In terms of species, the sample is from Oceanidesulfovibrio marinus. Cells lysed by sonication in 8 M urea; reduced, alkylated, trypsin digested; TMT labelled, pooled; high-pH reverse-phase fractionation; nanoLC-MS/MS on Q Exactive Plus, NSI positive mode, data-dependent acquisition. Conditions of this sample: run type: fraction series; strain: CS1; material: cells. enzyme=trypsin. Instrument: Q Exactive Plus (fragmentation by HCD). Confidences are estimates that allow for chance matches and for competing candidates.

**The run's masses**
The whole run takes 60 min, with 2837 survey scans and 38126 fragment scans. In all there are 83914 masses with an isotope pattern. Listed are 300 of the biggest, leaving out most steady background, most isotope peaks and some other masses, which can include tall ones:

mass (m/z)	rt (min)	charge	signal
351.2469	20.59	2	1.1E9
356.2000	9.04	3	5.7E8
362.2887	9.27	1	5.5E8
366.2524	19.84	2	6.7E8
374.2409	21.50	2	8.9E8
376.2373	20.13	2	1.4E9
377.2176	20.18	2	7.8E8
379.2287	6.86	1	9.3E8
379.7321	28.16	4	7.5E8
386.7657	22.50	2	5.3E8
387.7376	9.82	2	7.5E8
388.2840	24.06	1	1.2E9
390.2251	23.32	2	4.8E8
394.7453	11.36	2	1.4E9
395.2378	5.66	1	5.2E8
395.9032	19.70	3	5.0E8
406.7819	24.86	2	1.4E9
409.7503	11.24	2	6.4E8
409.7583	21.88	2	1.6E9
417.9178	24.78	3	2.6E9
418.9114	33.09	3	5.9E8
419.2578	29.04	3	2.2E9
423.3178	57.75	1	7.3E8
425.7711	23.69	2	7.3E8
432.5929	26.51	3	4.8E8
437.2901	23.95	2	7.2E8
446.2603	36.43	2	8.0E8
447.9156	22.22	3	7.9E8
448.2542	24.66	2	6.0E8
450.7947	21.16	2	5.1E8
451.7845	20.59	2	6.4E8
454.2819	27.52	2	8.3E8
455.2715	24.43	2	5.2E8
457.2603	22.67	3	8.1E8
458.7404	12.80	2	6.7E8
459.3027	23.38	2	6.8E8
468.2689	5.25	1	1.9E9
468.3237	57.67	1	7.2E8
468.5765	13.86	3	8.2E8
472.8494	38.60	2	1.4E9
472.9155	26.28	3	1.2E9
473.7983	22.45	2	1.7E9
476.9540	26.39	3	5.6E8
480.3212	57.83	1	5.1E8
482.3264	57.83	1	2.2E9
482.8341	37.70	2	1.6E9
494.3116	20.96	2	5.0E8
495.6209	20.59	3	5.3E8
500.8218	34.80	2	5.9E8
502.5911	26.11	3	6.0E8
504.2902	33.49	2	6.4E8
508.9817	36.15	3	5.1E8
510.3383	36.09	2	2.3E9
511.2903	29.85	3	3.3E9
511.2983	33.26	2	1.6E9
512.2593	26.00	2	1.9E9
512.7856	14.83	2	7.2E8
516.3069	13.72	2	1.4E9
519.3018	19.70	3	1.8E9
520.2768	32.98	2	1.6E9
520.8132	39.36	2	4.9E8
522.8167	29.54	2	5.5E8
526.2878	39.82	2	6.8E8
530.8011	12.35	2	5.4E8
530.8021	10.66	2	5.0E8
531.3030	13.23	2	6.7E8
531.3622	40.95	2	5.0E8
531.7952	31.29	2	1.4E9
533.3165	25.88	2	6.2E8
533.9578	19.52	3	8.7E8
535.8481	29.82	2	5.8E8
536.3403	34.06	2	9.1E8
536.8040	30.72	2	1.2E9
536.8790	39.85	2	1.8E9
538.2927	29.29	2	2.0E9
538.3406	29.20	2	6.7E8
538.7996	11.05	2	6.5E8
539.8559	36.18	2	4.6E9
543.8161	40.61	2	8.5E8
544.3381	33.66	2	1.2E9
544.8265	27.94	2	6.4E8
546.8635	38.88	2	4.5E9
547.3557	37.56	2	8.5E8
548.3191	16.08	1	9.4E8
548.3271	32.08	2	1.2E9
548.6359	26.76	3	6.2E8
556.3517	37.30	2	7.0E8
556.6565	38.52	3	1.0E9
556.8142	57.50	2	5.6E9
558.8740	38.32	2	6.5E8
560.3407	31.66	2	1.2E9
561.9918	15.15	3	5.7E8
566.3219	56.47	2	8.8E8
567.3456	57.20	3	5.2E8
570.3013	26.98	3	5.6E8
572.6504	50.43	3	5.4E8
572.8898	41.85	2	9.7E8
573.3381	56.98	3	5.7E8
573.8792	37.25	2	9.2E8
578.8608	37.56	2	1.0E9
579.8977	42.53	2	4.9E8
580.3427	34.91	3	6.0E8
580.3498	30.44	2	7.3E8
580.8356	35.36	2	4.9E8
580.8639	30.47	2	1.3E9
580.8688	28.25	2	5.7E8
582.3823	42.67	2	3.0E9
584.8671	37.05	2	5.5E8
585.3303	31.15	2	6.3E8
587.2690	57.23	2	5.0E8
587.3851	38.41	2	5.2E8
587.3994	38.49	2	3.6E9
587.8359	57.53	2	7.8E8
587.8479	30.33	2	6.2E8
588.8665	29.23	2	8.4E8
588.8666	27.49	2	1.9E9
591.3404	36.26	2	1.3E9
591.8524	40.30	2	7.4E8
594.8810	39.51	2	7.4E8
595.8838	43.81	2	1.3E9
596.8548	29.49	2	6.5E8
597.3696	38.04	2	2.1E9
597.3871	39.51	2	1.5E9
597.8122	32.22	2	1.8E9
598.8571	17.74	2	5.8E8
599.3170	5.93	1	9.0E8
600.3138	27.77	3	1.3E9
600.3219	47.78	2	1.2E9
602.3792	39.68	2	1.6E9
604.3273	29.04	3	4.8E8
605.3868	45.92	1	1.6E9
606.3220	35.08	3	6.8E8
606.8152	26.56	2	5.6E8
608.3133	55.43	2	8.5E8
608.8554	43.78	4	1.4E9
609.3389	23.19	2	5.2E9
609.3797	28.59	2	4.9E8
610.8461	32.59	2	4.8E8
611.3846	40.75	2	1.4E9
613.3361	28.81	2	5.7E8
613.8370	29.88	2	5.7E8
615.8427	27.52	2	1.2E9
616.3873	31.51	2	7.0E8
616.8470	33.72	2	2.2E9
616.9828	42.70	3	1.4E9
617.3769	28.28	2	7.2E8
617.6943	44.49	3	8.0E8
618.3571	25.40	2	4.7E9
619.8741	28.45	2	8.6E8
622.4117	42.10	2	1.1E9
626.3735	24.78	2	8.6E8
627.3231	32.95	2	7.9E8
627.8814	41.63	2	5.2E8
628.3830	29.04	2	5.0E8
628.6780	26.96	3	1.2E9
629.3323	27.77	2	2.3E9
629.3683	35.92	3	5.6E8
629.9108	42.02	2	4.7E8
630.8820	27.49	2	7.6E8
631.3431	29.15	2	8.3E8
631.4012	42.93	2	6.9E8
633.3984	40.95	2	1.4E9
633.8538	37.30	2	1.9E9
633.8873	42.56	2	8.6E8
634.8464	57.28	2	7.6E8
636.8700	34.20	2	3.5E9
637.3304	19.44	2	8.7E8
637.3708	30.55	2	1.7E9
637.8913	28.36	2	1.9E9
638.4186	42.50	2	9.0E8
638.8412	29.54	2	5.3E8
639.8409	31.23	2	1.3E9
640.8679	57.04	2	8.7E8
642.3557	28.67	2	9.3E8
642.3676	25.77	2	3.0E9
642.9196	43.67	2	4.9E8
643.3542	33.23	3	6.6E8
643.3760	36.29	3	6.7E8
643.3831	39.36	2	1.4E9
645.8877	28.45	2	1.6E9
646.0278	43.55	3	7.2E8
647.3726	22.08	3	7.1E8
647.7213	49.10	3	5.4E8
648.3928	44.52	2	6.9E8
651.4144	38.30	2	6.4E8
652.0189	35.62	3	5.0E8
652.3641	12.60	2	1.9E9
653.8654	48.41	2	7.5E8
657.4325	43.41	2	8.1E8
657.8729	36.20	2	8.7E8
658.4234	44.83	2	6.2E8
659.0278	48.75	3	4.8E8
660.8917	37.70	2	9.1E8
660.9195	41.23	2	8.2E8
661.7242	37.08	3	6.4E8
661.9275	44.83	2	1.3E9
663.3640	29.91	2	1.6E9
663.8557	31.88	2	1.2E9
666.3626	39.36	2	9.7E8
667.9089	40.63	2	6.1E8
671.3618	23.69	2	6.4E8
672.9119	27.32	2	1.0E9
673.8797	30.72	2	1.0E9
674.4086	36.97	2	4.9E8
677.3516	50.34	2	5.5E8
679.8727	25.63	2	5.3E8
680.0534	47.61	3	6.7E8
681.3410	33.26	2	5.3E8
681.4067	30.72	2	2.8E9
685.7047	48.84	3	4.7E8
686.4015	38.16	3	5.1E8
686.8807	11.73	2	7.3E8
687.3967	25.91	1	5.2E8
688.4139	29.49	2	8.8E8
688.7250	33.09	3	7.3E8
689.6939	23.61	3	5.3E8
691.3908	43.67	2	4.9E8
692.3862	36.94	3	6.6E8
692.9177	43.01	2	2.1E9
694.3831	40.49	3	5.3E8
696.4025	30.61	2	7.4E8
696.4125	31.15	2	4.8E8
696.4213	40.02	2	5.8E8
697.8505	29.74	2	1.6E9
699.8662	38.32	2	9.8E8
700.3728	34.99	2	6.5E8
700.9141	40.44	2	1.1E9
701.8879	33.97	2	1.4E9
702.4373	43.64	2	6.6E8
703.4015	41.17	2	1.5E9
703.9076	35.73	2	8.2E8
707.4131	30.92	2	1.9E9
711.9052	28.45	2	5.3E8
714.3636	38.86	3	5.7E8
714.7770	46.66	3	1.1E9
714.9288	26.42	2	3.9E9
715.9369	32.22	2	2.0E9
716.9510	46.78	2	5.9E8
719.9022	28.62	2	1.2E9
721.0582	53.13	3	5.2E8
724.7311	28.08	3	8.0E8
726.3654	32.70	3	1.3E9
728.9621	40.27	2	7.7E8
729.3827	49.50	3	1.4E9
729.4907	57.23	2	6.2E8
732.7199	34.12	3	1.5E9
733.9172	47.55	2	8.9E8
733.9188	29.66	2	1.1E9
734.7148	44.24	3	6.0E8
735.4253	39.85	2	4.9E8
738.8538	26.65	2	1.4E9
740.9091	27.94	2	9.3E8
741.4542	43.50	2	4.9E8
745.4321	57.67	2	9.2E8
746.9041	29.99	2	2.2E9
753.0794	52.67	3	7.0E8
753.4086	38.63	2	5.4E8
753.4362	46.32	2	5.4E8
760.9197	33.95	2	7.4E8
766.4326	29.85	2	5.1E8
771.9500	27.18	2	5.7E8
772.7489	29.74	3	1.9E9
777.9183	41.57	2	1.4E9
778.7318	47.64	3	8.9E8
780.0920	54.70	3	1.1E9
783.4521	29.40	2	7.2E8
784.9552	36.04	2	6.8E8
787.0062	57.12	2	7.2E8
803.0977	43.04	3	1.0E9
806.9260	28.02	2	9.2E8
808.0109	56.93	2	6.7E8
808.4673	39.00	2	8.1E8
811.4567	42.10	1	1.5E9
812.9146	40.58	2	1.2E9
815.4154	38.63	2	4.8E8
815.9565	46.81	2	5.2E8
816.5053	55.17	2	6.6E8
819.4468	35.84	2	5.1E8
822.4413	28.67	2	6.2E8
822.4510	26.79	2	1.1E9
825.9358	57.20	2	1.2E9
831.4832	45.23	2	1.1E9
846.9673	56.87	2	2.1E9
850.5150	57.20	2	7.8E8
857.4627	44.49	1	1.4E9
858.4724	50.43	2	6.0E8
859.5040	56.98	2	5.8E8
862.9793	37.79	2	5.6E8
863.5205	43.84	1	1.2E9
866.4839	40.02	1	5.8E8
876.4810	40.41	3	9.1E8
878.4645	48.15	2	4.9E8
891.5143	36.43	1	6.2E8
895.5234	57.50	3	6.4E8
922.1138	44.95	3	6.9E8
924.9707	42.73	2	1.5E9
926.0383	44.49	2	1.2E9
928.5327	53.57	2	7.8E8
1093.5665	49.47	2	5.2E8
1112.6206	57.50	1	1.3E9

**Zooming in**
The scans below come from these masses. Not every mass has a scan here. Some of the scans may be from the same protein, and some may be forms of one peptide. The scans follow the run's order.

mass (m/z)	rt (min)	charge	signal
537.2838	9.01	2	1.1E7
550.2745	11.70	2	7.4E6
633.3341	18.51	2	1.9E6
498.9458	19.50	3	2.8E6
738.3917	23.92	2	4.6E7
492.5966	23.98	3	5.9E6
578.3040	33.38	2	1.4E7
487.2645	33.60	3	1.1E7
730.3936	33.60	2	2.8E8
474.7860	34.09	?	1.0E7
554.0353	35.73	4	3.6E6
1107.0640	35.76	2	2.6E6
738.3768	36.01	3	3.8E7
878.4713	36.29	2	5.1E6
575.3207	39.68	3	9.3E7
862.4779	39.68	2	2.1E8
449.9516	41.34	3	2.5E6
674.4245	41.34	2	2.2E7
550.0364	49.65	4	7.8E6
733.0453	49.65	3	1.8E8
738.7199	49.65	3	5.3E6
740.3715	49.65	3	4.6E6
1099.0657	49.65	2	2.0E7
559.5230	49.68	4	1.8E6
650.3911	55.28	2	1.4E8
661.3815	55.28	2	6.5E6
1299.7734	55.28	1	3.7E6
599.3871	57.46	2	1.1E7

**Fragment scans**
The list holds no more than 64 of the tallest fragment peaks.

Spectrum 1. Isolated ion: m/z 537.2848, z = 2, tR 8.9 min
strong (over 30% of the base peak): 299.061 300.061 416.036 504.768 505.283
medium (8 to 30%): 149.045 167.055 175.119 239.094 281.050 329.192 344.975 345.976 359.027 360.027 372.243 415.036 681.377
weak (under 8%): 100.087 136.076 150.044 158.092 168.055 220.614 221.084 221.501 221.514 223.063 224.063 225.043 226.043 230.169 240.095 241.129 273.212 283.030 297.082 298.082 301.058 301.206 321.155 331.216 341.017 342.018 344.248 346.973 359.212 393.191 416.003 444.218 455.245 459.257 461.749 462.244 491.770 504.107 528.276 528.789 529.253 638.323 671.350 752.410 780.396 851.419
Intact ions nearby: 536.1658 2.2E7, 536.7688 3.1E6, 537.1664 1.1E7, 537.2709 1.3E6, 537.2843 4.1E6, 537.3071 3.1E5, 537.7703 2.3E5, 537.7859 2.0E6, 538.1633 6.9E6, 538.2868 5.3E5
Call: (+229.16)-AAPPN(+0.98)AM(+15.99)R (0.55)
From: Lactate utilization protein (E8L03_04905, A0ABX6NFD5), if the peptide is right
Peaks accounted for: 175.119 -> y1 | 393.191 -> y3 | 301.206 -> b1 | 372.243 -> b2 | 681.377 -> b5 | 752.410 -> b6 | 158.092 -> y1-NH3 | 329.192 -> y3-CH4SO | 444.218 -> y4-CH4SO | 638.323 -> y6-CH4SO | 273.212 -> a1 | 344.248 -> a2 | 505.283 -> p-CH4SO(2+) | 528.276 -> p-H2O(2+) | 230.169 -> intact tag

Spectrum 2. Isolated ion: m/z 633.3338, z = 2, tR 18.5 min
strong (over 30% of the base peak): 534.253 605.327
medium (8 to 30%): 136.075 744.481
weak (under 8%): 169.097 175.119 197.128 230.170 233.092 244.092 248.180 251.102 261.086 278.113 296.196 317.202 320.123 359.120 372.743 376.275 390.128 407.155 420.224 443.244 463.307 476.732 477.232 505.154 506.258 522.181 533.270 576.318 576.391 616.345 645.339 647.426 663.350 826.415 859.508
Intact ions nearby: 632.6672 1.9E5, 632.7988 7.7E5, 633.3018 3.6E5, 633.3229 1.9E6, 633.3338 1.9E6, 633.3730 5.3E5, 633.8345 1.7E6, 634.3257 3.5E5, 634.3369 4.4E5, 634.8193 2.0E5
Call: YNEDPALSK(+229.16) (0.99)
From: Uncharacterized protein (DQK91_14095, A0A6P1ZE46)
Peaks accounted for: 376.275 -> y1 | 463.307 -> y2 | 576.391 -> y3 | 647.426 -> y4 | 744.481 -> y5 | 372.743 -> y5(2+) | 859.508 -> y6 | 278.113 -> b2 | 407.155 -> b3 | 522.181 -> b4 | 261.086 -> b2-NH3 | 390.128 -> b3-NH3 | 505.154 -> b4-NH3 | 359.120 -> NED internal | 136.075 -> imm. Y | 230.170 -> intact tag

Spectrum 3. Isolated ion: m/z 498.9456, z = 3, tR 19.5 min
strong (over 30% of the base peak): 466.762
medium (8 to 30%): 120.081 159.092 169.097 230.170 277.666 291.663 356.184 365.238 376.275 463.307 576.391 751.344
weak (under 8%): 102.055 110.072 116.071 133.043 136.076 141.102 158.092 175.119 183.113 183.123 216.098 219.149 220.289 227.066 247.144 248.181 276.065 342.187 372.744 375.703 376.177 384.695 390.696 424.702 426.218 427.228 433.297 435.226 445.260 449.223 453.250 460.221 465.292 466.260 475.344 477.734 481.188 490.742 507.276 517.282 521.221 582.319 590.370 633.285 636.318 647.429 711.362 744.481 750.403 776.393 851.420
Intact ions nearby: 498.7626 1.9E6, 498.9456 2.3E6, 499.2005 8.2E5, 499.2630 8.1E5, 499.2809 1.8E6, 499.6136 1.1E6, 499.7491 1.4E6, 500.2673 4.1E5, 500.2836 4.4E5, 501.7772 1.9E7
Against scan 2, the neutral mass is about 229.16 Da heavier. Recurring here: scan 2's y1, y2, y3, y4, y5 and y5(2+). Moved by the same mass: that scan's b2 to 507.276, b3 to 636.318, b4 to 751.344.
Call: (+229.16)-YNEDPALSK(+229.16) (0.99)
From: Uncharacterized protein (DQK91_14095, A0A6P1ZE46)
Peaks accounted for: 376.275 -> y1 | 463.307 -> y2 | 576.391 -> y3 | 647.429 -> y4 | 744.481 -> y5 | 372.744 -> y5(2+) | 507.276 -> b2 | 636.318 -> b3 | 751.344 -> b4 | 365.238 -> a1 | 102.055 -> imm. E | 136.076 -> imm. Y | 230.170 -> intact tag

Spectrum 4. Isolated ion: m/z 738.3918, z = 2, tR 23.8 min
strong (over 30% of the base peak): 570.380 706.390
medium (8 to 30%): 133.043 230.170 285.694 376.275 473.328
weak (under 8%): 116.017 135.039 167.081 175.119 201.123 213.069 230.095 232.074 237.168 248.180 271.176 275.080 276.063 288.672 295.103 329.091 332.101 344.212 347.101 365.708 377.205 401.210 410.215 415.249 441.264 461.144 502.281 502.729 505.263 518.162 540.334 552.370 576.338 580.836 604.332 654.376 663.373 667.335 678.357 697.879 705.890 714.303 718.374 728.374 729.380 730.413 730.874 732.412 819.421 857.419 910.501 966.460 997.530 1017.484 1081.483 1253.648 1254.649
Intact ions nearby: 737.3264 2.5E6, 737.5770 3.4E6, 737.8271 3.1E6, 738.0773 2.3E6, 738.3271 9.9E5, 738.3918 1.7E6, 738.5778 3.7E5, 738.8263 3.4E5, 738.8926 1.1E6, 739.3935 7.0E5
Call: (+229.16)-NASPEEM(+15.99)IAIR (0.90)
From: Lactate utilization protein (E8L03_04905, A0ABX6NFD5)
Peaks accounted for: 175.119 -> y1 | 344.212 -> b1 | 415.249 -> b2 | 502.281 -> b3 | 728.374 -> b5 | 857.419 -> b6 | 271.176 -> y2-NH3 | 910.501 -> y8-CH4SO | 997.530 -> y9-CH4SO | 706.390 -> p-CH4SO(2+) | 729.380 -> p-H2O(2+) | 230.170 -> intact tag

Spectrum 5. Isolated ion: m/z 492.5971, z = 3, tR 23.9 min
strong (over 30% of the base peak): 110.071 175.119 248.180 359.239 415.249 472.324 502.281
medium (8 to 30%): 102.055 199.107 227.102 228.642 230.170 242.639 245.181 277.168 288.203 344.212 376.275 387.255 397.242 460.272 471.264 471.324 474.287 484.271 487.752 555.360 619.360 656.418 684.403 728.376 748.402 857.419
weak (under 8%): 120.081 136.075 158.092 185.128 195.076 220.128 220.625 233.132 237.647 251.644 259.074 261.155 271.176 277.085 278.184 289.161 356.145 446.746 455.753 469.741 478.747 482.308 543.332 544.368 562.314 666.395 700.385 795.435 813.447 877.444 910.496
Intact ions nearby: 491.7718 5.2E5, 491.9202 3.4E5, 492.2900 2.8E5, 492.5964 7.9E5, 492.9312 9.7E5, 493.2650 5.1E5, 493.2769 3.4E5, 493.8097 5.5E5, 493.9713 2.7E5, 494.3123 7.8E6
Same neutral mass as scan 4, at another charge and at about the same time. The peaks in common include scan 4's b1, b2, b3, b5, b6 and y1.
Call: (+229.16)-NASPEEM(+15.99)IAIR (0.99)
From: Lactate utilization protein (E8L03_04905, A0ABX6NFD5)
Peaks accounted for: 175.119 -> y1 | 288.203 -> y2 | 359.239 -> y3 | 472.324 -> y4 | 619.360 -> y5 | 748.402 -> y6 | 877.444 -> y7 | 487.752 -> y8(2+) | 344.212 -> b1 | 415.249 -> b2 | 502.281 -> b3 | 728.376 -> b5 | 857.419 -> b6 | 158.092 -> y1-NH3 | 271.176 -> y2-NH3 | 555.360 -> y5-CH4SO | 684.403 -> y6-CH4SO | 813.447 -> y7-CH4SO | 910.496 -> y8-CH4SO | 455.753 -> y8-CH4SO(2+) | 478.747 -> y8-H2O(2+) | 397.242 -> b2-H2O | 484.271 -> b3-H2O | 387.255 -> a2 | 474.287 -> a3 | 700.385 -> a5 | 471.264 -> p-CH4SO(3+) | 185.128 -> IA internal | 199.107 -> PE-CO internal | 227.102 -> PE internal | 259.074 -> EM(+15.99)-H2O internal | 277.085 -> EM(+15.99) internal | 356.145 -> PEE internal | 102.055 -> imm. E | 230.170 -> intact tag

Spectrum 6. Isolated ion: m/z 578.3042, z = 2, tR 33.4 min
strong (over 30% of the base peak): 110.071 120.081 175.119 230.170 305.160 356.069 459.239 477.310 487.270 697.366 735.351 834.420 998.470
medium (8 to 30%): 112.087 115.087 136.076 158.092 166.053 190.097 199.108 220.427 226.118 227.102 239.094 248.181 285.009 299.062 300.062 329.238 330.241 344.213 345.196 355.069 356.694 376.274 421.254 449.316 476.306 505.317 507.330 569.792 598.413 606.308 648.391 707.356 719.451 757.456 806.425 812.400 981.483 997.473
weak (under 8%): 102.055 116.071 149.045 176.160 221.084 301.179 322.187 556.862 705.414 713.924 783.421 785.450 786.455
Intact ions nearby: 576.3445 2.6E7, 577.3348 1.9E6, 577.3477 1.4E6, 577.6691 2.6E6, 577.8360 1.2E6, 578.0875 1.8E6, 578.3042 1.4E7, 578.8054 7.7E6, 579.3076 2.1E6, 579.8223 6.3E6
Call: (+229.16)-NN(+0.98)FEVFR (0.98)
From: Lactate utilization protein (E8L03_04905, A0ABX6NFD5)
Peaks accounted for: 175.119 -> y1 | 322.187 -> y2 | 421.254 -> y3 | 697.366 -> y5 | 812.400 -> y6 | 344.213 -> b1 | 459.239 -> b2 | 606.308 -> b3 | 735.351 -> b4 | 834.420 -> b5 | 981.483 -> b6 | 158.092 -> y1-NH3 | 305.160 -> y2-NH3 | 707.356 -> a4 | 806.425 -> a5 | 569.792 -> p-NH3(2+) | 102.055 -> imm. E | 112.087 -> imm. R-NH3 | 120.081 -> imm. F | 230.170 -> intact tag

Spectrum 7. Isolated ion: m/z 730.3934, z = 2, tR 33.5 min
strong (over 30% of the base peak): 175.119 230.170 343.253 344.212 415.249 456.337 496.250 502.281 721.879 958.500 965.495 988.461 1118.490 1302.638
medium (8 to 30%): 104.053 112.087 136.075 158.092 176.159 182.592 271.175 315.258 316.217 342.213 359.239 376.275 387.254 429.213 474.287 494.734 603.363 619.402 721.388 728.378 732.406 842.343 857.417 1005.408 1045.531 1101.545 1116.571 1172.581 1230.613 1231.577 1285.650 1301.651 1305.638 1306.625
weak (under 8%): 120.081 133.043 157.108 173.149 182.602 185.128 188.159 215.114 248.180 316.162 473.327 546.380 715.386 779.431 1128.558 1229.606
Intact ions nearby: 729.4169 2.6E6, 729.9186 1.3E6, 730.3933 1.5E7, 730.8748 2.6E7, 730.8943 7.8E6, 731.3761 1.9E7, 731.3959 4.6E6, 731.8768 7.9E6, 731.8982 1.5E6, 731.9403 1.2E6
Relative to scan 4, this peptide measures about 16.00 Da lighter. Recurring here: scan 4's b1, b2, b3, b5, b6 and y1.
Call: (+229.16)-NASPEEMIAIR (0.99)
From: Lactate utilization protein (E8L03_04905, A0ABX6NFD5)
Peaks accounted for: 175.119 -> y1 | 359.239 -> y3 | 603.363 -> y5 | 732.406 -> y6 | 958.500 -> y8 | 1045.531 -> y9 | 1116.571 -> y10 | 344.212 -> b1 | 415.249 -> b2 | 502.281 -> b3 | 728.378 -> b5 | 857.417 -> b6 | 988.461 -> b7 | 1101.545 -> b8 | 1172.581 -> b9 | 157.108 -> y1-H2O | 158.092 -> y1-NH3 | 271.175 -> y2-NH3 | 342.213 -> y3-NH3 | 316.217 -> a1 | 387.254 -> a2 | 474.287 -> a3 | 721.388 -> p-H2O(2+) | 721.879 -> p-NH3(2+) | 185.128 -> IA internal | 104.053 -> imm. M | 112.087 -> imm. R-NH3 | 230.170 -> intact tag
Likely also present: (+229.16)-ILYC(+57.02)ADYTGR (2+, m/z 730.87): 456.337 -> b2 | 496.250 -> y4 | 619.402 -> b3 | 779.431 -> b4 | 842.343 -> y7 | 965.495 -> b6 | 1005.408 -> y8 | 1118.490 -> y9 | 1128.558 -> b7 | 1229.606 -> b8

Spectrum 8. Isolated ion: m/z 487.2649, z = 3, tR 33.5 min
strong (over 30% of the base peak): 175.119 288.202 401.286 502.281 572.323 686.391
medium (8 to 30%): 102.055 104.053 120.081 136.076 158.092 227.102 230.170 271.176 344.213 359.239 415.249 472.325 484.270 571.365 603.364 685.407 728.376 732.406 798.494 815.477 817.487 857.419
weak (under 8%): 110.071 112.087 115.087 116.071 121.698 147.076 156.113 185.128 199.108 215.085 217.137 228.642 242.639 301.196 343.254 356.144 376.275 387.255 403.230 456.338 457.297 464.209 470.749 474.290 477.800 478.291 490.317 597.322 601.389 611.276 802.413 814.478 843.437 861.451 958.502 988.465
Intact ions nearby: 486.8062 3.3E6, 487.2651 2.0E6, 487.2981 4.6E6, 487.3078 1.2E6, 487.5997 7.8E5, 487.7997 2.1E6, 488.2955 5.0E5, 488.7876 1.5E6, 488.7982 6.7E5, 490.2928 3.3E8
The same neutral mass as scan 7, in a different charge state and at about the same time. Recurring here: that scan's b5, b6, b7, y1, y3, y5, y6 and y8.
Call: (+229.16)-NASPEEMIAIR (0.99)
From: Lactate utilization protein (E8L03_04905, A0ABX6NFD5)
Peaks accounted for: 175.119 -> y1 | 288.202 -> y2 | 359.239 -> y3 | 472.325 -> y4 | 603.364 -> y5 | 732.406 -> y6 | 861.451 -> y7 | 958.502 -> y8 | 344.213 -> b1 | 415.249 -> b2 | 502.281 -> b3 | 728.376 -> b5 | 857.419 -> b6 | 988.465 -> b7 | 158.092 -> y1-NH3 | 271.176 -> y2-NH3 | 843.437 -> y7-H2O | 470.749 -> y8-H2O(2+) | 484.270 -> b3-H2O | 387.255 -> a2 | 474.290 -> a3 | 185.128 -> IA internal | 199.108 -> PE-CO internal | 227.102 -> PE internal | 356.144 -> PEE internal | 102.055 -> imm. E | 104.053 -> imm. M | 112.087 -> imm. R-NH3 | 230.170 -> intact tag

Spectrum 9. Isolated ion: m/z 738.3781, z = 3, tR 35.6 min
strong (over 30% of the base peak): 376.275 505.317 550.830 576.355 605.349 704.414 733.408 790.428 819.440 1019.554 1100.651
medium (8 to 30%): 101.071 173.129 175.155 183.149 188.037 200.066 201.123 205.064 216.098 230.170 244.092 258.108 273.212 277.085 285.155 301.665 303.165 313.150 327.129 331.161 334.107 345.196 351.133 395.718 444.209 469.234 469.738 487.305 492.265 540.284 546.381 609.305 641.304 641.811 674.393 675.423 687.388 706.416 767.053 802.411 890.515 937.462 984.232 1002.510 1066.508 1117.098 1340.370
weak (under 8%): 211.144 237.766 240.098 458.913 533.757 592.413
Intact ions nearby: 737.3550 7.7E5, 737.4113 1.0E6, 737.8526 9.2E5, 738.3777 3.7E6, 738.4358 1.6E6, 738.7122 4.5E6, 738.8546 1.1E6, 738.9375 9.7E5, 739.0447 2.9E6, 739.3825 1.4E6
Call: (+229.16)-DFLQGM(+15.99)EQSLDQAEK(+229.16) (0.99)
From: Uncharacterized protein (DQK91_14095, A0A6P1ZE46)
Peaks accounted for: 376.275 -> y1 | 505.317 -> y2 | 576.355 -> y3 | 704.414 -> y4 | 819.440 -> y5 | 1019.554 -> y7 | 345.196 -> b1 | 492.265 -> b2 | 605.349 -> b3 | 733.408 -> b4 | 790.428 -> b5 | 937.462 -> b6 | 1066.508 -> b7 | 487.305 -> y2-H2O | 687.388 -> y4-NH3 | 802.411 -> y5-NH3 | 1002.510 -> b7-CH4SO | 173.129 -> SL-CO internal | 201.123 -> SL internal | 205.064 -> GM(+15.99) internal | 216.098 -> QS internal | 240.098 -> EQ-H2O internal | 244.092 -> DQ internal | 258.108 -> EQ internal | 277.085 -> M(+15.99)E internal | 334.107 -> GM(+15.99)E internal | 444.209 -> QSLD internal | 101.071 -> imm. Q | 230.170 -> intact tag

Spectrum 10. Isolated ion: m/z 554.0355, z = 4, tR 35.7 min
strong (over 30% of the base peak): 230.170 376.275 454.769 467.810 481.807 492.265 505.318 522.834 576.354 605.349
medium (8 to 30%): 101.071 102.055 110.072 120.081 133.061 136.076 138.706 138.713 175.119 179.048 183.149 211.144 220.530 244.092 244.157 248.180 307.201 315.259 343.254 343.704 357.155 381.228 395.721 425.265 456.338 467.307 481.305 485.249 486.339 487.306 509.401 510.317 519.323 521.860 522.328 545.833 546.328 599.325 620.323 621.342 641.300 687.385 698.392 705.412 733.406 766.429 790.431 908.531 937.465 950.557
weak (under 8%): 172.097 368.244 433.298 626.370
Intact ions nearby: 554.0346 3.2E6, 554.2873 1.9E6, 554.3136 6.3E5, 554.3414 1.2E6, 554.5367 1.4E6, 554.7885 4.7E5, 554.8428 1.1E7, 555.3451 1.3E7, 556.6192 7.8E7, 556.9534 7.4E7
Same neutral mass as scan 9, in a different charge state and at about the same time. The peaks in common include that scan's b2, b3, b4, b5, b6, y1, y2 and y3.
Call: (+229.16)-DFLQGM(+15.99)EQSLDQAEK(+229.16) (0.99)
From: Uncharacterized protein (DQK91_14095, A0A6P1ZE46)
Peaks accounted for: 376.275 -> y1 | 505.318 -> y2 | 576.354 -> y3 | 492.265 -> b2 | 605.349 -> b3 | 733.406 -> b4 | 790.431 -> b5 | 937.465 -> b6 | 487.306 -> y2-H2O | 244.157 -> y2-H2O(2+) | 687.385 -> y4-NH3 | 343.704 -> y4-H2O(2+) | 705.412 -> a4 | 101.071 -> imm. Q | 102.055 -> imm. E | 120.081 -> imm. F | 230.170 -> intact tag

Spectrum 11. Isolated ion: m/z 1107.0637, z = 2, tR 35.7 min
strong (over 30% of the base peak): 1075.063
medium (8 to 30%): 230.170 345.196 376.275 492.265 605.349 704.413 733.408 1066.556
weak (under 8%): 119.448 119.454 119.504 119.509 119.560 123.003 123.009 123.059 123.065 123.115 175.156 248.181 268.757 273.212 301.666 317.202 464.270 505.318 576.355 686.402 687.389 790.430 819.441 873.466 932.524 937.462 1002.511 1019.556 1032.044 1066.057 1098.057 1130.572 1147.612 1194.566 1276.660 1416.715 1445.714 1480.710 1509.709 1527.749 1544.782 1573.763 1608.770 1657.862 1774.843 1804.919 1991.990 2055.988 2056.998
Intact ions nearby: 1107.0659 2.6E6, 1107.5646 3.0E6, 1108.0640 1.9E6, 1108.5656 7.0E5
Same neutral mass as scan 10, at another charge and at about the same time. The peaks in common include scan 10's b2, b3, b4, b5, b6, y1, y2 and y3.
Call: (+229.16)-DFLQGM(+15.99)EQSLDQAEK(+229.16) (0.99)
From: Uncharacterized protein (DQK91_14095, A0A6P1ZE46)
Peaks accounted for: 376.275 -> y1 | 505.318 -> y2 | 576.355 -> y3 | 704.413 -> y4 | 819.441 -> y5 | 932.524 -> y6 | 1019.556 -> y7 | 1147.612 -> y8 | 1276.660 -> y9 | 1480.710 -> y11 | 1608.770 -> y12 | 345.196 -> b1 | 492.265 -> b2 | 605.349 -> b3 | 733.408 -> b4 | 790.430 -> b5 | 937.462 -> b6 | 1194.566 -> b8 | 1509.709 -> b11 | 686.402 -> y4-H2O | 687.389 -> y4-NH3 | 1416.715 -> y11-CH4SO | 1544.782 -> y12-CH4SO | 1657.862 -> y13-CH4SO | 1804.919 -> y14-CH4SO | 873.466 -> b6-CH4SO | 1002.511 -> b7-CH4SO | 1130.572 -> b8-CH4SO | 1445.714 -> b11-CH4SO | 1573.763 -> b12-CH4SO | 317.202 -> a1 | 464.270 -> a2 | 1075.063 -> p-CH4SO(2+) | 1098.057 -> p-H2O(2+) | 230.170 -> intact tag

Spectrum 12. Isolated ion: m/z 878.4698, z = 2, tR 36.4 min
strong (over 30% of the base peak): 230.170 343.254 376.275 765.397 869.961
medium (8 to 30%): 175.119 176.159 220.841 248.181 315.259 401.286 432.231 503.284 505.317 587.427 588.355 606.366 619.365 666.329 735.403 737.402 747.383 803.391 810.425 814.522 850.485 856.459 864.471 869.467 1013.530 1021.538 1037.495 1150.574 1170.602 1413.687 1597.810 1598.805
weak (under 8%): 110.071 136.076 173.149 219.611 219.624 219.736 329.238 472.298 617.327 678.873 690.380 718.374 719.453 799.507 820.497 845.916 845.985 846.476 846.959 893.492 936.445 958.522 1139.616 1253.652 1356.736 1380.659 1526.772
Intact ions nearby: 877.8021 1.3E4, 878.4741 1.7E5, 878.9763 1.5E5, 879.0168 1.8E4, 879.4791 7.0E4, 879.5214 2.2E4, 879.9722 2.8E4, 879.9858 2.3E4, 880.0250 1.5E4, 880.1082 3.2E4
Call: (+229.16)-IC(+57.02)NTW(+31.99)TITEK(+229.16) (0.90)
From: Lactate utilization protein (E8L03_04905, A0ABX6NFD5)
Peaks accounted for: 376.275 -> y1 | 505.317 -> y2 | 606.366 -> y3 | 719.453 -> y4 | 820.497 -> y5 | 1139.616 -> y7 | 1253.652 -> y8 | 1413.687 -> y9 | 343.254 -> b1 | 503.284 -> b2 | 617.327 -> b3 | 718.374 -> b4 | 936.445 -> b5 | 1037.495 -> b6 | 1150.574 -> b7 | 1380.659 -> b9 | 588.355 -> y3-H2O | 1021.538 -> y6-NH3 | 315.259 -> a1 | 690.380 -> a4 | 869.467 -> p-H2O(2+) | 869.961 -> p-NH3(2+) | 230.170 -> intact tag

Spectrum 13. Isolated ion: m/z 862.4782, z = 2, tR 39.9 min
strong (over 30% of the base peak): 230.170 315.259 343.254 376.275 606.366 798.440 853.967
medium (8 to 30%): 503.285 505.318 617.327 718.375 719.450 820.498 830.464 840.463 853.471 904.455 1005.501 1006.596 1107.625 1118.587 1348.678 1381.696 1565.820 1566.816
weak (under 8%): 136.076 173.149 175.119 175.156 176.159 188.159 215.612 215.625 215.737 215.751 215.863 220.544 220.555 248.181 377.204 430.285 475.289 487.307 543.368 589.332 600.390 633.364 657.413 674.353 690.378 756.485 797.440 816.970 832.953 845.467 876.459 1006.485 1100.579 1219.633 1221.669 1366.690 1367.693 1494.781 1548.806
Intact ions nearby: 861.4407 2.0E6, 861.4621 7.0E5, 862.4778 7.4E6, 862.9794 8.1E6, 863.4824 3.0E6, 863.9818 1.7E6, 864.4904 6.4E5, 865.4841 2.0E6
Compared with scan 12, the neutral mass is about 31.98 Da lighter. Shared peaks include scan 12's b2, b3, b4, y1, y2, y3, y4 and y5. Shifted by that mass: that scan's b5 to 904.455, b6 to 1005.501, b7 to 1118.587, b9 to 1348.678, y7 to 1107.625.
Call: (+229.16)-IC(+57.02)NTWTITEK(+229.16) (0.99)
From: Lactate utilization protein (E8L03_04905, A0ABX6NFD5)
Peaks accounted for: 376.275 -> y1 | 505.318 -> y2 | 606.366 -> y3 | 719.450 -> y4 | 820.498 -> y5 | 1107.625 -> y7 | 1221.669 -> y8 | 1381.696 -> y9 | 343.254 -> b1 | 503.285 -> b2 | 617.327 -> b3 | 718.375 -> b4 | 904.455 -> b5 | 1005.501 -> b6 | 1118.587 -> b7 | 1219.633 -> b8 | 1348.678 -> b9 | 487.307 -> y2-H2O | 1100.579 -> b7-H2O | 315.259 -> a1 | 475.289 -> a2 | 589.332 -> a3 | 690.378 -> a4 | 876.459 -> a5 | 853.471 -> p-H2O(2+) | 853.967 -> p-NH3(2+) | 230.170 -> intact tag

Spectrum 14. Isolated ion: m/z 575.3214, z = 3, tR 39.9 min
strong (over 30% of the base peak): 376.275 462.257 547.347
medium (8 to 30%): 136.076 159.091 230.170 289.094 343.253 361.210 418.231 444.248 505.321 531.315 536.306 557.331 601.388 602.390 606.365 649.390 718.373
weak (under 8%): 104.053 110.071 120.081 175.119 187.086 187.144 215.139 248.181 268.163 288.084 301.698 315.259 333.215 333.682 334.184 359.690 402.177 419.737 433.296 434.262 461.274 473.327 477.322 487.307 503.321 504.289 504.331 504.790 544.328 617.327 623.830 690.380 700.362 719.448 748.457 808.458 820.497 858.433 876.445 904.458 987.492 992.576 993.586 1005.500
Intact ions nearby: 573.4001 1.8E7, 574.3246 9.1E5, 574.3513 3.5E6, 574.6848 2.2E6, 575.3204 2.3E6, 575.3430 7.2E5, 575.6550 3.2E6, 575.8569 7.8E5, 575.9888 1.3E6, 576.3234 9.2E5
The same neutral mass as scan 13, in a different charge state and at about the same time. Recurring here: scan 13's b4, b5, b6, y1, y2, y3, y4 and y5.
Call: (+229.16)-IC(+57.02)NTWTITEK(+229.16) (0.99)
From: Lactate utilization protein (E8L03_04905, A0ABX6NFD5)
Peaks accounted for: 376.275 -> y1 | 505.321 -> y2 | 606.365 -> y3 | 719.448 -> y4 | 820.497 -> y5 | 343.253 -> b1 | 617.327 -> b3 | 718.373 -> b4 | 904.458 -> b5 | 1005.500 -> b6 | 487.307 -> y2-H2O | 700.362 -> b4-H2O | 987.492 -> b6-H2O | 315.259 -> a1 | 690.380 -> a4 | 402.177 -> NTW internal | 159.091 -> imm. W | 230.170 -> intact tag

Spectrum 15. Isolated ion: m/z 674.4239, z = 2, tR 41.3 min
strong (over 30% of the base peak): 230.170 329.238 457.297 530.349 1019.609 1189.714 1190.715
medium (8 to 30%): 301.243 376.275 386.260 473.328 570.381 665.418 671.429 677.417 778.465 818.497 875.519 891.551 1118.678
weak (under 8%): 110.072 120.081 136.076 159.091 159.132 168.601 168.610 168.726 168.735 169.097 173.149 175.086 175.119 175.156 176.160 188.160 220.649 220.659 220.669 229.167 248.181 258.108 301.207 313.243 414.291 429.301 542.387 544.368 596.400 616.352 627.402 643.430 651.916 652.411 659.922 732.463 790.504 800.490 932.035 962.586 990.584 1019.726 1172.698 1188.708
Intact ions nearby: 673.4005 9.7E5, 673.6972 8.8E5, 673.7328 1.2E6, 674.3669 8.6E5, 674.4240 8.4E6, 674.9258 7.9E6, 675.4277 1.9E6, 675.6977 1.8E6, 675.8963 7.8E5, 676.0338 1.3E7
Call: (+229.16)-VGALTFGPK(+229.16) (0.99)
From: Lactate utilization protein (E8L03_04905, A0ABX6NFD5)
Peaks accounted for: 376.275 -> y1 | 473.328 -> y2 | 530.349 -> y3 | 677.417 -> y4 | 778.465 -> y5 | 891.551 -> y6 | 962.586 -> y7 | 1019.609 -> y8 | 329.238 -> b1 | 386.260 -> b2 | 457.297 -> b3 | 570.381 -> b4 | 671.429 -> b5 | 818.497 -> b6 | 875.519 -> b7 | 800.490 -> b6-H2O | 301.243 -> a1 | 429.301 -> a3 | 542.387 -> a4 | 643.430 -> a5 | 790.504 -> a6 | 665.418 -> p-H2O(2+) | 120.081 -> imm. F | 230.170 -> intact tag

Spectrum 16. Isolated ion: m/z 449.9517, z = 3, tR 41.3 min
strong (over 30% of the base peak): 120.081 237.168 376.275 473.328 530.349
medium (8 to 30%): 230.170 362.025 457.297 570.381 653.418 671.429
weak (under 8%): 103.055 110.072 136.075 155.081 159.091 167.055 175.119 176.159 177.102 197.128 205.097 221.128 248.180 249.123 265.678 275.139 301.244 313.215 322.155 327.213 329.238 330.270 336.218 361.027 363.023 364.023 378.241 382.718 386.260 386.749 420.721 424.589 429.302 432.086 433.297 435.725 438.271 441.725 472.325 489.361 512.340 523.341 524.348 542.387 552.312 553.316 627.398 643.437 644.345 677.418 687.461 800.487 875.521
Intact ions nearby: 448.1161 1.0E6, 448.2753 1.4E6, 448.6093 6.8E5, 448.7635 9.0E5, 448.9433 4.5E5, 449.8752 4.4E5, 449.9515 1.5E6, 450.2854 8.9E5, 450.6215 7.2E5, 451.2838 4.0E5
Same neutral mass as scan 15, in a different charge state and at about the same time. The peaks in common include that scan's b3, b4, b5, b7, y1, y2, y3 and y4.
Call: (+229.16)-VGALTFGPK(+229.16) (0.99)
From: Lactate utilization protein (E8L03_04905, A0ABX6NFD5)
Peaks accounted for: 376.275 -> y1 | 473.328 -> y2 | 237.168 -> y2(2+) | 530.349 -> y3 | 265.678 -> y3(2+) | 677.418 -> y4 | 329.238 -> b1 | 386.260 -> b2 | 457.297 -> b3 | 570.381 -> b4 | 671.429 -> b5 | 875.521 -> b7 | 512.340 -> y3-H2O | 653.418 -> b5-H2O | 800.487 -> b6-H2O | 301.244 -> a1 | 429.302 -> a3 | 542.387 -> a4 | 643.437 -> a5 | 155.081 -> GP internal | 177.102 -> FG-CO internal | 205.097 -> FG internal | 221.128 -> TF-CO internal | 249.123 -> TF internal | 120.081 -> imm. F | 230.170 -> intact tag

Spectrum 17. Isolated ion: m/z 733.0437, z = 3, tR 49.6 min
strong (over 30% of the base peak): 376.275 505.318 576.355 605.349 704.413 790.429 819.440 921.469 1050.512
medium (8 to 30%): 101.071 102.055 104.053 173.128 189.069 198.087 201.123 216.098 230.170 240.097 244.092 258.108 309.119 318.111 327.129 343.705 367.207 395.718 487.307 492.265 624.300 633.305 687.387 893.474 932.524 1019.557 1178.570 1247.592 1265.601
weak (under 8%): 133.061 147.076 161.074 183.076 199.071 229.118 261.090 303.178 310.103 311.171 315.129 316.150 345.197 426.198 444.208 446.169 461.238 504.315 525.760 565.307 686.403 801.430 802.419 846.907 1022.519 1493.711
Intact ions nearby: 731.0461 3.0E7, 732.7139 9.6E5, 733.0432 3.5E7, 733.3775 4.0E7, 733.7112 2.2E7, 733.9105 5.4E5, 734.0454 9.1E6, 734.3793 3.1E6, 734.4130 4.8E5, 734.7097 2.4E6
Relative to scan 9, this peptide measures about 16.00 Da lighter. The peaks in common include scan 9's b3, b5, y1, y2, y3, y4, y5 and y7. Moved by the same mass: scan 9's b6 to 921.469, b7 to 1050.512.
Call: (+229.16)-DFLQGMEQSLDQAEK(+229.16) (0.99)
From: Uncharacterized protein (DQK91_14095, A0A6P1ZE46)
Peaks accounted for: 376.275 -> y1 | 505.318 -> y2 | 576.355 -> y3 | 704.413 -> y4 | 819.440 -> y5 | 932.524 -> y6 | 1019.557 -> y7 | 345.197 -> b1 | 492.265 -> b2 | 605.349 -> b3 | 790.429 -> b5 | 921.469 -> b6 | 1050.512 -> b7 | 1178.570 -> b8 | 1265.601 -> b9 | 1493.711 -> b11 | 487.307 -> y2-H2O | 686.403 -> y4-H2O | 687.387 -> y4-NH3 | 343.705 -> y4-H2O(2+) | 801.430 -> y5-H2O | 802.419 -> y5-NH3 | 565.307 -> y8-H2O(2+) | 1247.592 -> b9-H2O | 893.474 -> a6 | 1022.519 -> a7 | 161.074 -> GM-CO internal | 173.128 -> SL-CO internal | 189.069 -> GM internal | 198.087 -> QS-H2O internal | 201.123 -> SL internal | 216.098 -> QS internal | 229.118 -> LD internal | 240.097 -> EQ-H2O internal | 244.092 -> DQ internal | 258.108 -> EQ internal | 261.090 -> ME internal | 315.129 -> DQA internal | 316.150 -> SLD internal | 318.111 -> GME internal | 444.208 -> QSLD internal | 446.169 -> QGME internal | 101.071 -> imm. Q | 102.055 -> imm. E | 104.053 -> imm. M | 230.170 -> intact tag

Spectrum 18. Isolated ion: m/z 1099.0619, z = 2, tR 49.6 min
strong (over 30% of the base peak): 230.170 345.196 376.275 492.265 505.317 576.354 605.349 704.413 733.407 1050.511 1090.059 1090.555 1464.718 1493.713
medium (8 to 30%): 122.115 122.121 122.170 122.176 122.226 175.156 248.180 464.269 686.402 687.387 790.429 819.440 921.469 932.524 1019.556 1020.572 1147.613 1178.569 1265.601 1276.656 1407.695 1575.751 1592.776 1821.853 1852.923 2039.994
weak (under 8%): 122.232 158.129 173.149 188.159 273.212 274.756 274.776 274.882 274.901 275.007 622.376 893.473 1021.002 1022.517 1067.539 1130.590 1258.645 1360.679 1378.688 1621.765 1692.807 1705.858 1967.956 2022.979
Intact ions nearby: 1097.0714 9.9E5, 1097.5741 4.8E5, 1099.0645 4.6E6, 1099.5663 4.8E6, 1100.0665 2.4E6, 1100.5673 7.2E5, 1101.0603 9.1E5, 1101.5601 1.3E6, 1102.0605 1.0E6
Same neutral mass as scan 17, at another charge and at about the same time. Shared peaks include that scan's b11, y1, y2, y3, y4, y5, y6 and y7.
Call: (+229.16)-DFLQGMEQSLDQAEK(+229.16) (0.99)
From: Uncharacterized protein (DQK91_14095, A0A6P1ZE46)
Peaks accounted for: 376.275 -> y1 | 505.317 -> y2 | 576.354 -> y3 | 704.413 -> y4 | 819.440 -> y5 | 932.524 -> y6 | 1019.556 -> y7 | 1147.613 -> y8 | 1276.656 -> y9 | 1407.695 -> y10 | 1464.718 -> y11 | 1592.776 -> y12 | 1705.858 -> y13 | 1852.923 -> y14 | 345.196 -> b1 | 492.265 -> b2 | 605.349 -> b3 | 733.407 -> b4 | 790.429 -> b5 | 921.469 -> b6 | 1050.511 -> b7 | 1178.569 -> b8 | 1265.601 -> b9 | 1378.688 -> b10 | 1493.713 -> b11 | 1621.765 -> b12 | 1692.807 -> b13 | 1821.853 -> b14 | 686.402 -> y4-H2O | 687.387 -> y4-NH3 | 1130.590 -> y8-NH3 | 1258.645 -> y9-H2O | 1575.751 -> y12-NH3 | 1360.679 -> b10-H2O | 464.269 -> a2 | 893.473 -> a6 | 1022.517 -> a7 | 1090.059 -> p-H2O(2+) | 1090.555 -> p-NH3(2+) | 230.170 -> intact tag

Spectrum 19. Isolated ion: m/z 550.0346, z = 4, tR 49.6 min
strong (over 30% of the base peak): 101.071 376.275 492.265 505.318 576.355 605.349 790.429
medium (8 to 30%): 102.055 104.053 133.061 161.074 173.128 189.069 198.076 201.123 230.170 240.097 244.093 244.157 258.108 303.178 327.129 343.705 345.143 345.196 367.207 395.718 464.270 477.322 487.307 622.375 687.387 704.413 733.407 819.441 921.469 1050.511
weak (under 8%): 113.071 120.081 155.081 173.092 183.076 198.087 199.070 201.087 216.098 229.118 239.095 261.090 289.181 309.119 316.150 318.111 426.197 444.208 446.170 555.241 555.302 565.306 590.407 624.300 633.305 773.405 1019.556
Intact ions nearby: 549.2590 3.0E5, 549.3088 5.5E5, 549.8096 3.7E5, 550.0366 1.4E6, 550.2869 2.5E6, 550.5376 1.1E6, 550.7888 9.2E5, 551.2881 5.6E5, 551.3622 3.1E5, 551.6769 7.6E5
Same neutral mass as scan 17, at another charge and at about the same time. The peaks in common include that scan's b6, b7, y1, y2, y3, y4, y5 and y7.
Call: (+229.16)-DFLQGMEQSLDQAEK(+229.16) (0.99)
From: Uncharacterized protein (DQK91_14095, A0A6P1ZE46)
Peaks accounted for: 376.275 -> y1 | 505.318 -> y2 | 576.355 -> y3 | 704.413 -> y4 | 819.441 -> y5 | 1019.556 -> y7 | 345.196 -> b1 | 492.265 -> b2 | 605.349 -> b3 | 733.407 -> b4 | 790.429 -> b5 | 921.469 -> b6 | 1050.511 -> b7 | 487.307 -> y2-H2O | 244.157 -> y2-H2O(2+) | 687.387 -> y4-NH3 | 343.705 -> y4-H2O(2+) | 565.306 -> y8-H2O(2+) | 773.405 -> b5-NH3 | 464.270 -> a2 | 161.074 -> GM-CO internal | 173.092 -> AE-CO internal | 173.128 -> SL-CO internal | 183.076 -> AE-H2O internal | 189.069 -> GM internal | 198.087 -> QS-H2O internal | 201.087 -> AE internal | 201.123 -> SL internal | 216.098 -> QS internal | 229.118 -> LD internal | 240.097 -> EQ-H2O internal | 244.093 -> DQ internal | 258.108 -> EQ internal | 261.090 -> ME internal | 316.150 -> SLD internal | 318.111 -> GME internal | 444.208 -> QSLD internal | 446.170 -> QGME internal | 101.071 -> imm. Q | 102.055 -> imm. E | 104.053 -> imm. M | 120.081 -> imm. F | 230.170 -> intact tag

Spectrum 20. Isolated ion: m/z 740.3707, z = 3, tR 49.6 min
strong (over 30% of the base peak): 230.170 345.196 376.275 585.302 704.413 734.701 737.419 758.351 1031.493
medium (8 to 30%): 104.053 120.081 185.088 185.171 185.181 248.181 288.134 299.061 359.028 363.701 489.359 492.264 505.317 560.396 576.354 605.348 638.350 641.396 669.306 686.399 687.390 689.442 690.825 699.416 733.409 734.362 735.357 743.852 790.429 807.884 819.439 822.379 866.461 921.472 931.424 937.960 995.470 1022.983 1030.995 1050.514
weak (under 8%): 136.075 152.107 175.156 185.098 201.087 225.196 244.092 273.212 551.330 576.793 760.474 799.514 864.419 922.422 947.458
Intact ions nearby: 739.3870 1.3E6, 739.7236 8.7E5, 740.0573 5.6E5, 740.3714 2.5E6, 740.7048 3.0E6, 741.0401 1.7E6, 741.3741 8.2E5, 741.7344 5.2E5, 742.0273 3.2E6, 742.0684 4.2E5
Call: unknown

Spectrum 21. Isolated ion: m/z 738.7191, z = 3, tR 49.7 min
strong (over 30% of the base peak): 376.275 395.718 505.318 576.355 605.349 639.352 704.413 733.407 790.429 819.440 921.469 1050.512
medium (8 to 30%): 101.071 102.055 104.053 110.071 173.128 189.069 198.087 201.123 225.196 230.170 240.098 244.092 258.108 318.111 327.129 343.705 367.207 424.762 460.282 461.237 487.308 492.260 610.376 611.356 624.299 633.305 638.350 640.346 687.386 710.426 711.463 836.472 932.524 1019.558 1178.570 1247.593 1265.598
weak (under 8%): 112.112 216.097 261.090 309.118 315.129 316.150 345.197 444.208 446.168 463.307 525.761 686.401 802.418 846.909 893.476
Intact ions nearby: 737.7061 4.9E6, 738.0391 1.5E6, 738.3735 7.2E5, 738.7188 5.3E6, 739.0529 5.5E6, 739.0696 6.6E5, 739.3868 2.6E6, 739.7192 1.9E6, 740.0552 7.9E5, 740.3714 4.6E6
Call: (+229.16)-DFLQGM(+15.99)EQSLDQAEK(+229.16) isolated at M+1 (0.90)
From: Uncharacterized protein (DQK91_14095, A0A6P1ZE46)
Peaks accounted for: 376.275 -> y1 | 505.318 -> y2 | 576.355 -> y3 | 704.413 -> y4 | 819.440 -> y5 | 932.524 -> y6 | 1019.558 -> y7 | 345.197 -> b1 | 492.260 -> b2 | 605.349 -> b3 | 733.407 -> b4 | 790.429 -> b5 | 487.308 -> y2-H2O | 686.401 -> y4-H2O | 687.386 -> y4-NH3 | 343.705 -> y4-H2O(2+) | 802.418 -> y5-NH3 | 173.128 -> SL-CO internal | 198.087 -> QS-H2O internal | 201.123 -> SL internal | 216.097 -> QS internal | 240.098 -> EQ-H2O internal | 244.092 -> DQ internal | 258.108 -> EQ internal | 315.129 -> DQA internal | 316.150 -> SLD internal | 444.208 -> QSLD internal | 101.071 -> imm. Q | 102.055 -> imm. E | 104.053 -> imm. M | 230.170 -> intact tag

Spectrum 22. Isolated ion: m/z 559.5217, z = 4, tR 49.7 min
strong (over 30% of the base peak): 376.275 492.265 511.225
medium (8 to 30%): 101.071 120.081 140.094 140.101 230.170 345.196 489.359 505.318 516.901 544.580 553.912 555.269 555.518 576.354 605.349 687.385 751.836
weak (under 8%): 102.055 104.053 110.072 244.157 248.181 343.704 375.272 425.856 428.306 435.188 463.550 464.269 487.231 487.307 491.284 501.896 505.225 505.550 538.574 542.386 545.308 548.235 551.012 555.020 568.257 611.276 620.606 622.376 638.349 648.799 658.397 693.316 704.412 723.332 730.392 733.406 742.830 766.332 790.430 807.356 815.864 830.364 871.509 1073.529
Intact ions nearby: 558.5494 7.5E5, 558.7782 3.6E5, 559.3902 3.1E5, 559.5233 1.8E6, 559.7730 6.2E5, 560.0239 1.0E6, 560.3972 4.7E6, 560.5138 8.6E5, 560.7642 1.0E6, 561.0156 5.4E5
Compared with scan 19, the neutral mass is about 37.95 Da heavier. Shared peaks include scan 19's b2, b3, b4, b5, y1, y2, y3 and y4.
Call: (+229.16)-DFLQGMEQSLDQAEK(+229.16) + a calcium ion in place of two protons (+37.947 Da) (site open) (0.90)
From: Uncharacterized protein (DQK91_14095, A0A6P1ZE46)
Peaks accounted for: 376.275 -> y1 | 505.318 -> y2 | 576.354 -> y3 | 704.412 -> y4 | 723.332 -> y10(2+) | 751.836 -> y11(2+) | 815.864 -> y12(2+) | 345.196 -> b1 | 492.265 -> b2 | 605.349 -> b3 | 733.406 -> b4 | 790.430 -> b5 | 487.307 -> y2-H2O | 244.157 -> y2-H2O(2+) | 687.385 -> y4-NH3 | 343.704 -> y4-H2O(2+) | 648.799 -> y9-H2O(2+) | 742.830 -> y11-H2O(2+) | 807.356 -> y12-NH3(2+) | 464.269 -> a2 | 555.020 -> p-H2O(4+) | 555.269 -> p-NH3(4+) | 101.071 -> imm. Q | 102.055 -> imm. E | 104.053 -> imm. M | 120.081 -> imm. F | 230.170 -> intact tag | 555.518 -> p-NH3(4+) M+1

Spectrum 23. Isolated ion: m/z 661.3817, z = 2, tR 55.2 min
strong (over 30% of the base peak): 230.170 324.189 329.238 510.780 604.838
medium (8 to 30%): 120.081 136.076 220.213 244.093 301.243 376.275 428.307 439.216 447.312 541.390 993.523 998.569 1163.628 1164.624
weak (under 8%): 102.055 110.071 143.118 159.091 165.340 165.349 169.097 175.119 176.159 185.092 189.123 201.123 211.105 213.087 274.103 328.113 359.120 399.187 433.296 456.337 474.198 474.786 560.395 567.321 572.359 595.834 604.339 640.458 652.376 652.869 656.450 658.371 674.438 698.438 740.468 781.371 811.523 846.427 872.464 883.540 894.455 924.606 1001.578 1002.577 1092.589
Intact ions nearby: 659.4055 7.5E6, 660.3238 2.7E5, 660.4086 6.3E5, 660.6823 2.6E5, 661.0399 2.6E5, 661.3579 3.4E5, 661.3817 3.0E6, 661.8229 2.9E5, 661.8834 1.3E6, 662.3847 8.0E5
Call: no reliable match

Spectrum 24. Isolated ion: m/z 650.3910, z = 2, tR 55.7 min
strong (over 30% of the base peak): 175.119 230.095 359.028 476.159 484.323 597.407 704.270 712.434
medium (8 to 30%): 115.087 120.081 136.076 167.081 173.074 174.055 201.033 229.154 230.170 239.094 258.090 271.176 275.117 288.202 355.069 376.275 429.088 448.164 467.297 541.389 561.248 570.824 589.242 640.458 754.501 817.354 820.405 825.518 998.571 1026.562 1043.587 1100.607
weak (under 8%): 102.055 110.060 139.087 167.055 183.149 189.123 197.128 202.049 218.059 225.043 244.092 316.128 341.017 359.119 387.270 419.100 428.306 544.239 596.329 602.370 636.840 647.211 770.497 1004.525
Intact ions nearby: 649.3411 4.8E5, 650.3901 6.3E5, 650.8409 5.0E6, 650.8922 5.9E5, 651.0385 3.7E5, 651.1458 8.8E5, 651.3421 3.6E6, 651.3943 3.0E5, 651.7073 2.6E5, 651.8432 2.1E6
Call: (+229.16)-VVLVNEDLGL (0.90)
From: Lactate utilization protein (E8L03_04905, A0ABX6NFD5)
Peaks accounted for: 189.123 -> y2 | 428.306 -> b2 | 541.389 -> b3 | 640.458 -> b4 | 754.501 -> b5 | 998.571 -> b7 | 102.055 -> imm. E | 230.170 -> intact tag

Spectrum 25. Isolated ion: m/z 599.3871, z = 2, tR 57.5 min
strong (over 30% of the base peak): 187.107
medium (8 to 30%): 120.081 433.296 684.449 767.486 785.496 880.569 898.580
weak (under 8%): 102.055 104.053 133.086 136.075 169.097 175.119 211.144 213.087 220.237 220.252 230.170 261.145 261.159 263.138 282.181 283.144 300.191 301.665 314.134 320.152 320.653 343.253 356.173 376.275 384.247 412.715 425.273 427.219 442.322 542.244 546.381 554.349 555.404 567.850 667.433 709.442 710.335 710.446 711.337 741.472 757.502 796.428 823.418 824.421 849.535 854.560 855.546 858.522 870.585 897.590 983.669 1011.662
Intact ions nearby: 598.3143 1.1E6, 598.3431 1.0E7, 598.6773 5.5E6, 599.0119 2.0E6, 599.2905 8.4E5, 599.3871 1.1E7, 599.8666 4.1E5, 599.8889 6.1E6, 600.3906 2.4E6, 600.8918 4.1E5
Call: (+229.16)-LVLETILPA (0.99)
From: Lactate utilization protein (E8L03_04905, A0ABX6NFD5)
Peaks accounted for: 187.107 -> y2 | 300.191 -> y3 | 343.253 -> b1 | 442.322 -> b2 | 555.404 -> b3 | 684.449 -> b4 | 785.496 -> b5 | 898.580 -> b6 | 1011.662 -> b7 | 169.097 -> y2-H2O | 282.181 -> y3-H2O | 767.486 -> b5-H2O | 880.569 -> b6-H2O | 757.502 -> a5 | 870.585 -> a6 | 983.669 -> a7 | 211.144 -> LP internal | 425.273 -> TILP internal | 102.055 -> imm. E | 230.170 -> intact tag

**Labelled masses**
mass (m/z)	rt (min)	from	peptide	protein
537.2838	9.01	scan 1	(+229.16)-AAPPN(+0.98)AM(+15.99)R (uncertain)	Lactate utilization protein (A0ABX6NFD5), if the peptide is right
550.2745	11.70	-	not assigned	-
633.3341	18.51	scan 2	YNEDPALSK(+229.16)	Uncharacterized protein (A0A6P1ZE46)
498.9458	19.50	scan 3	(+229.16)-YNEDPALSK(+229.16)	Uncharacterized protein (A0A6P1ZE46)
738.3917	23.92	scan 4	(+229.16)-NASPEEM(+15.99)IAIR	Lactate utilization protein (A0ABX6NFD5)
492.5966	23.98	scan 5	(+229.16)-NASPEEM(+15.99)IAIR	Lactate utilization protein (A0ABX6NFD5)
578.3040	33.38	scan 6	(+229.16)-NN(+0.98)FEVFR	Lactate utilization protein (A0ABX6NFD5)
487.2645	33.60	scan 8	(+229.16)-NASPEEMIAIR	Lactate utilization protein (A0ABX6NFD5)
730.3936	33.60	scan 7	(+229.16)-NASPEEMIAIR	Lactate utilization protein (A0ABX6NFD5)
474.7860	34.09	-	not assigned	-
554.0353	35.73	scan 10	(+229.16)-DFLQGM(+15.99)EQSLDQAEK(+229.16)	Uncharacterized protein (A0A6P1ZE46)
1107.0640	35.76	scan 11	(+229.16)-DFLQGM(+15.99)EQSLDQAEK(+229.16)	Uncharacterized protein (A0A6P1ZE46)
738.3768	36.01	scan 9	(+229.16)-DFLQGM(+15.99)EQSLDQAEK(+229.16)	Uncharacterized protein (A0A6P1ZE46)
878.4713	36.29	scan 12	(+229.16)-IC(+57.02)NTW(+31.99)TITEK(+229.16)	Lactate utilization protein (A0ABX6NFD5)
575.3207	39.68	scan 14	(+229.16)-IC(+57.02)NTWTITEK(+229.16)	Lactate utilization protein (A0ABX6NFD5)
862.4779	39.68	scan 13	(+229.16)-IC(+57.02)NTWTITEK(+229.16)	Lactate utilization protein (A0ABX6NFD5)
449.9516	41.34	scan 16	(+229.16)-VGALTFGPK(+229.16)	Lactate utilization protein (A0ABX6NFD5)
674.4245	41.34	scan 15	(+229.16)-VGALTFGPK(+229.16)	Lactate utilization protein (A0ABX6NFD5)
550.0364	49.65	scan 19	(+229.16)-DFLQGMEQSLDQAEK(+229.16)	Uncharacterized protein (A0A6P1ZE46)
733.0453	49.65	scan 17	(+229.16)-DFLQGMEQSLDQAEK(+229.16)	Uncharacterized protein (A0A6P1ZE46)
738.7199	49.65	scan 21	(+229.16)-DFLQGM(+15.99)EQSLDQAEK(+229.16) isolated at M+1	Uncharacterized protein (A0A6P1ZE46)
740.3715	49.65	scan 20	not assigned	-
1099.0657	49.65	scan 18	(+229.16)-DFLQGMEQSLDQAEK(+229.16)	Uncharacterized protein (A0A6P1ZE46)
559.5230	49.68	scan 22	(+229.16)-DFLQGMEQSLDQAEK(+229.16) with a calcium ion in place of two protons (+37.947 Da); the site is not settled	Uncharacterized protein (A0A6P1ZE46)
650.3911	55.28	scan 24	(+229.16)-VVLVNEDLGL	Lactate utilization protein (A0ABX6NFD5)
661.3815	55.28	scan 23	not assigned	-
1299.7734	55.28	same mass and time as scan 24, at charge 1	(+229.16)-VVLVNEDLGL	Lactate utilization protein (A0ABX6NFD5)
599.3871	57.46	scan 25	(+229.16)-LVLETILPA	Lactate utilization protein (A0ABX6NFD5)

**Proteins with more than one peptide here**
- Scans 2, 3, 9, 10, 11, 17, 18, 19, 21 and 22: 2 peptides of Uncharacterized protein (DQK91_14095, A0A6P1ZE46). These scans cover residues 14-28 and 67-75 of its 96 residues.
- Scans 4, 5, 6, 7, 8, 12, 13, 14, 15, 16, 24 and 25: 6 peptides of Lactate utilization protein (E8L03_04905, A0ABX6NFD5). These scans cover residues 23-29, 39-47, 85-95, 127-135, 190-199 and 208-217 of its 217 residues. Scan 1 may belong here too.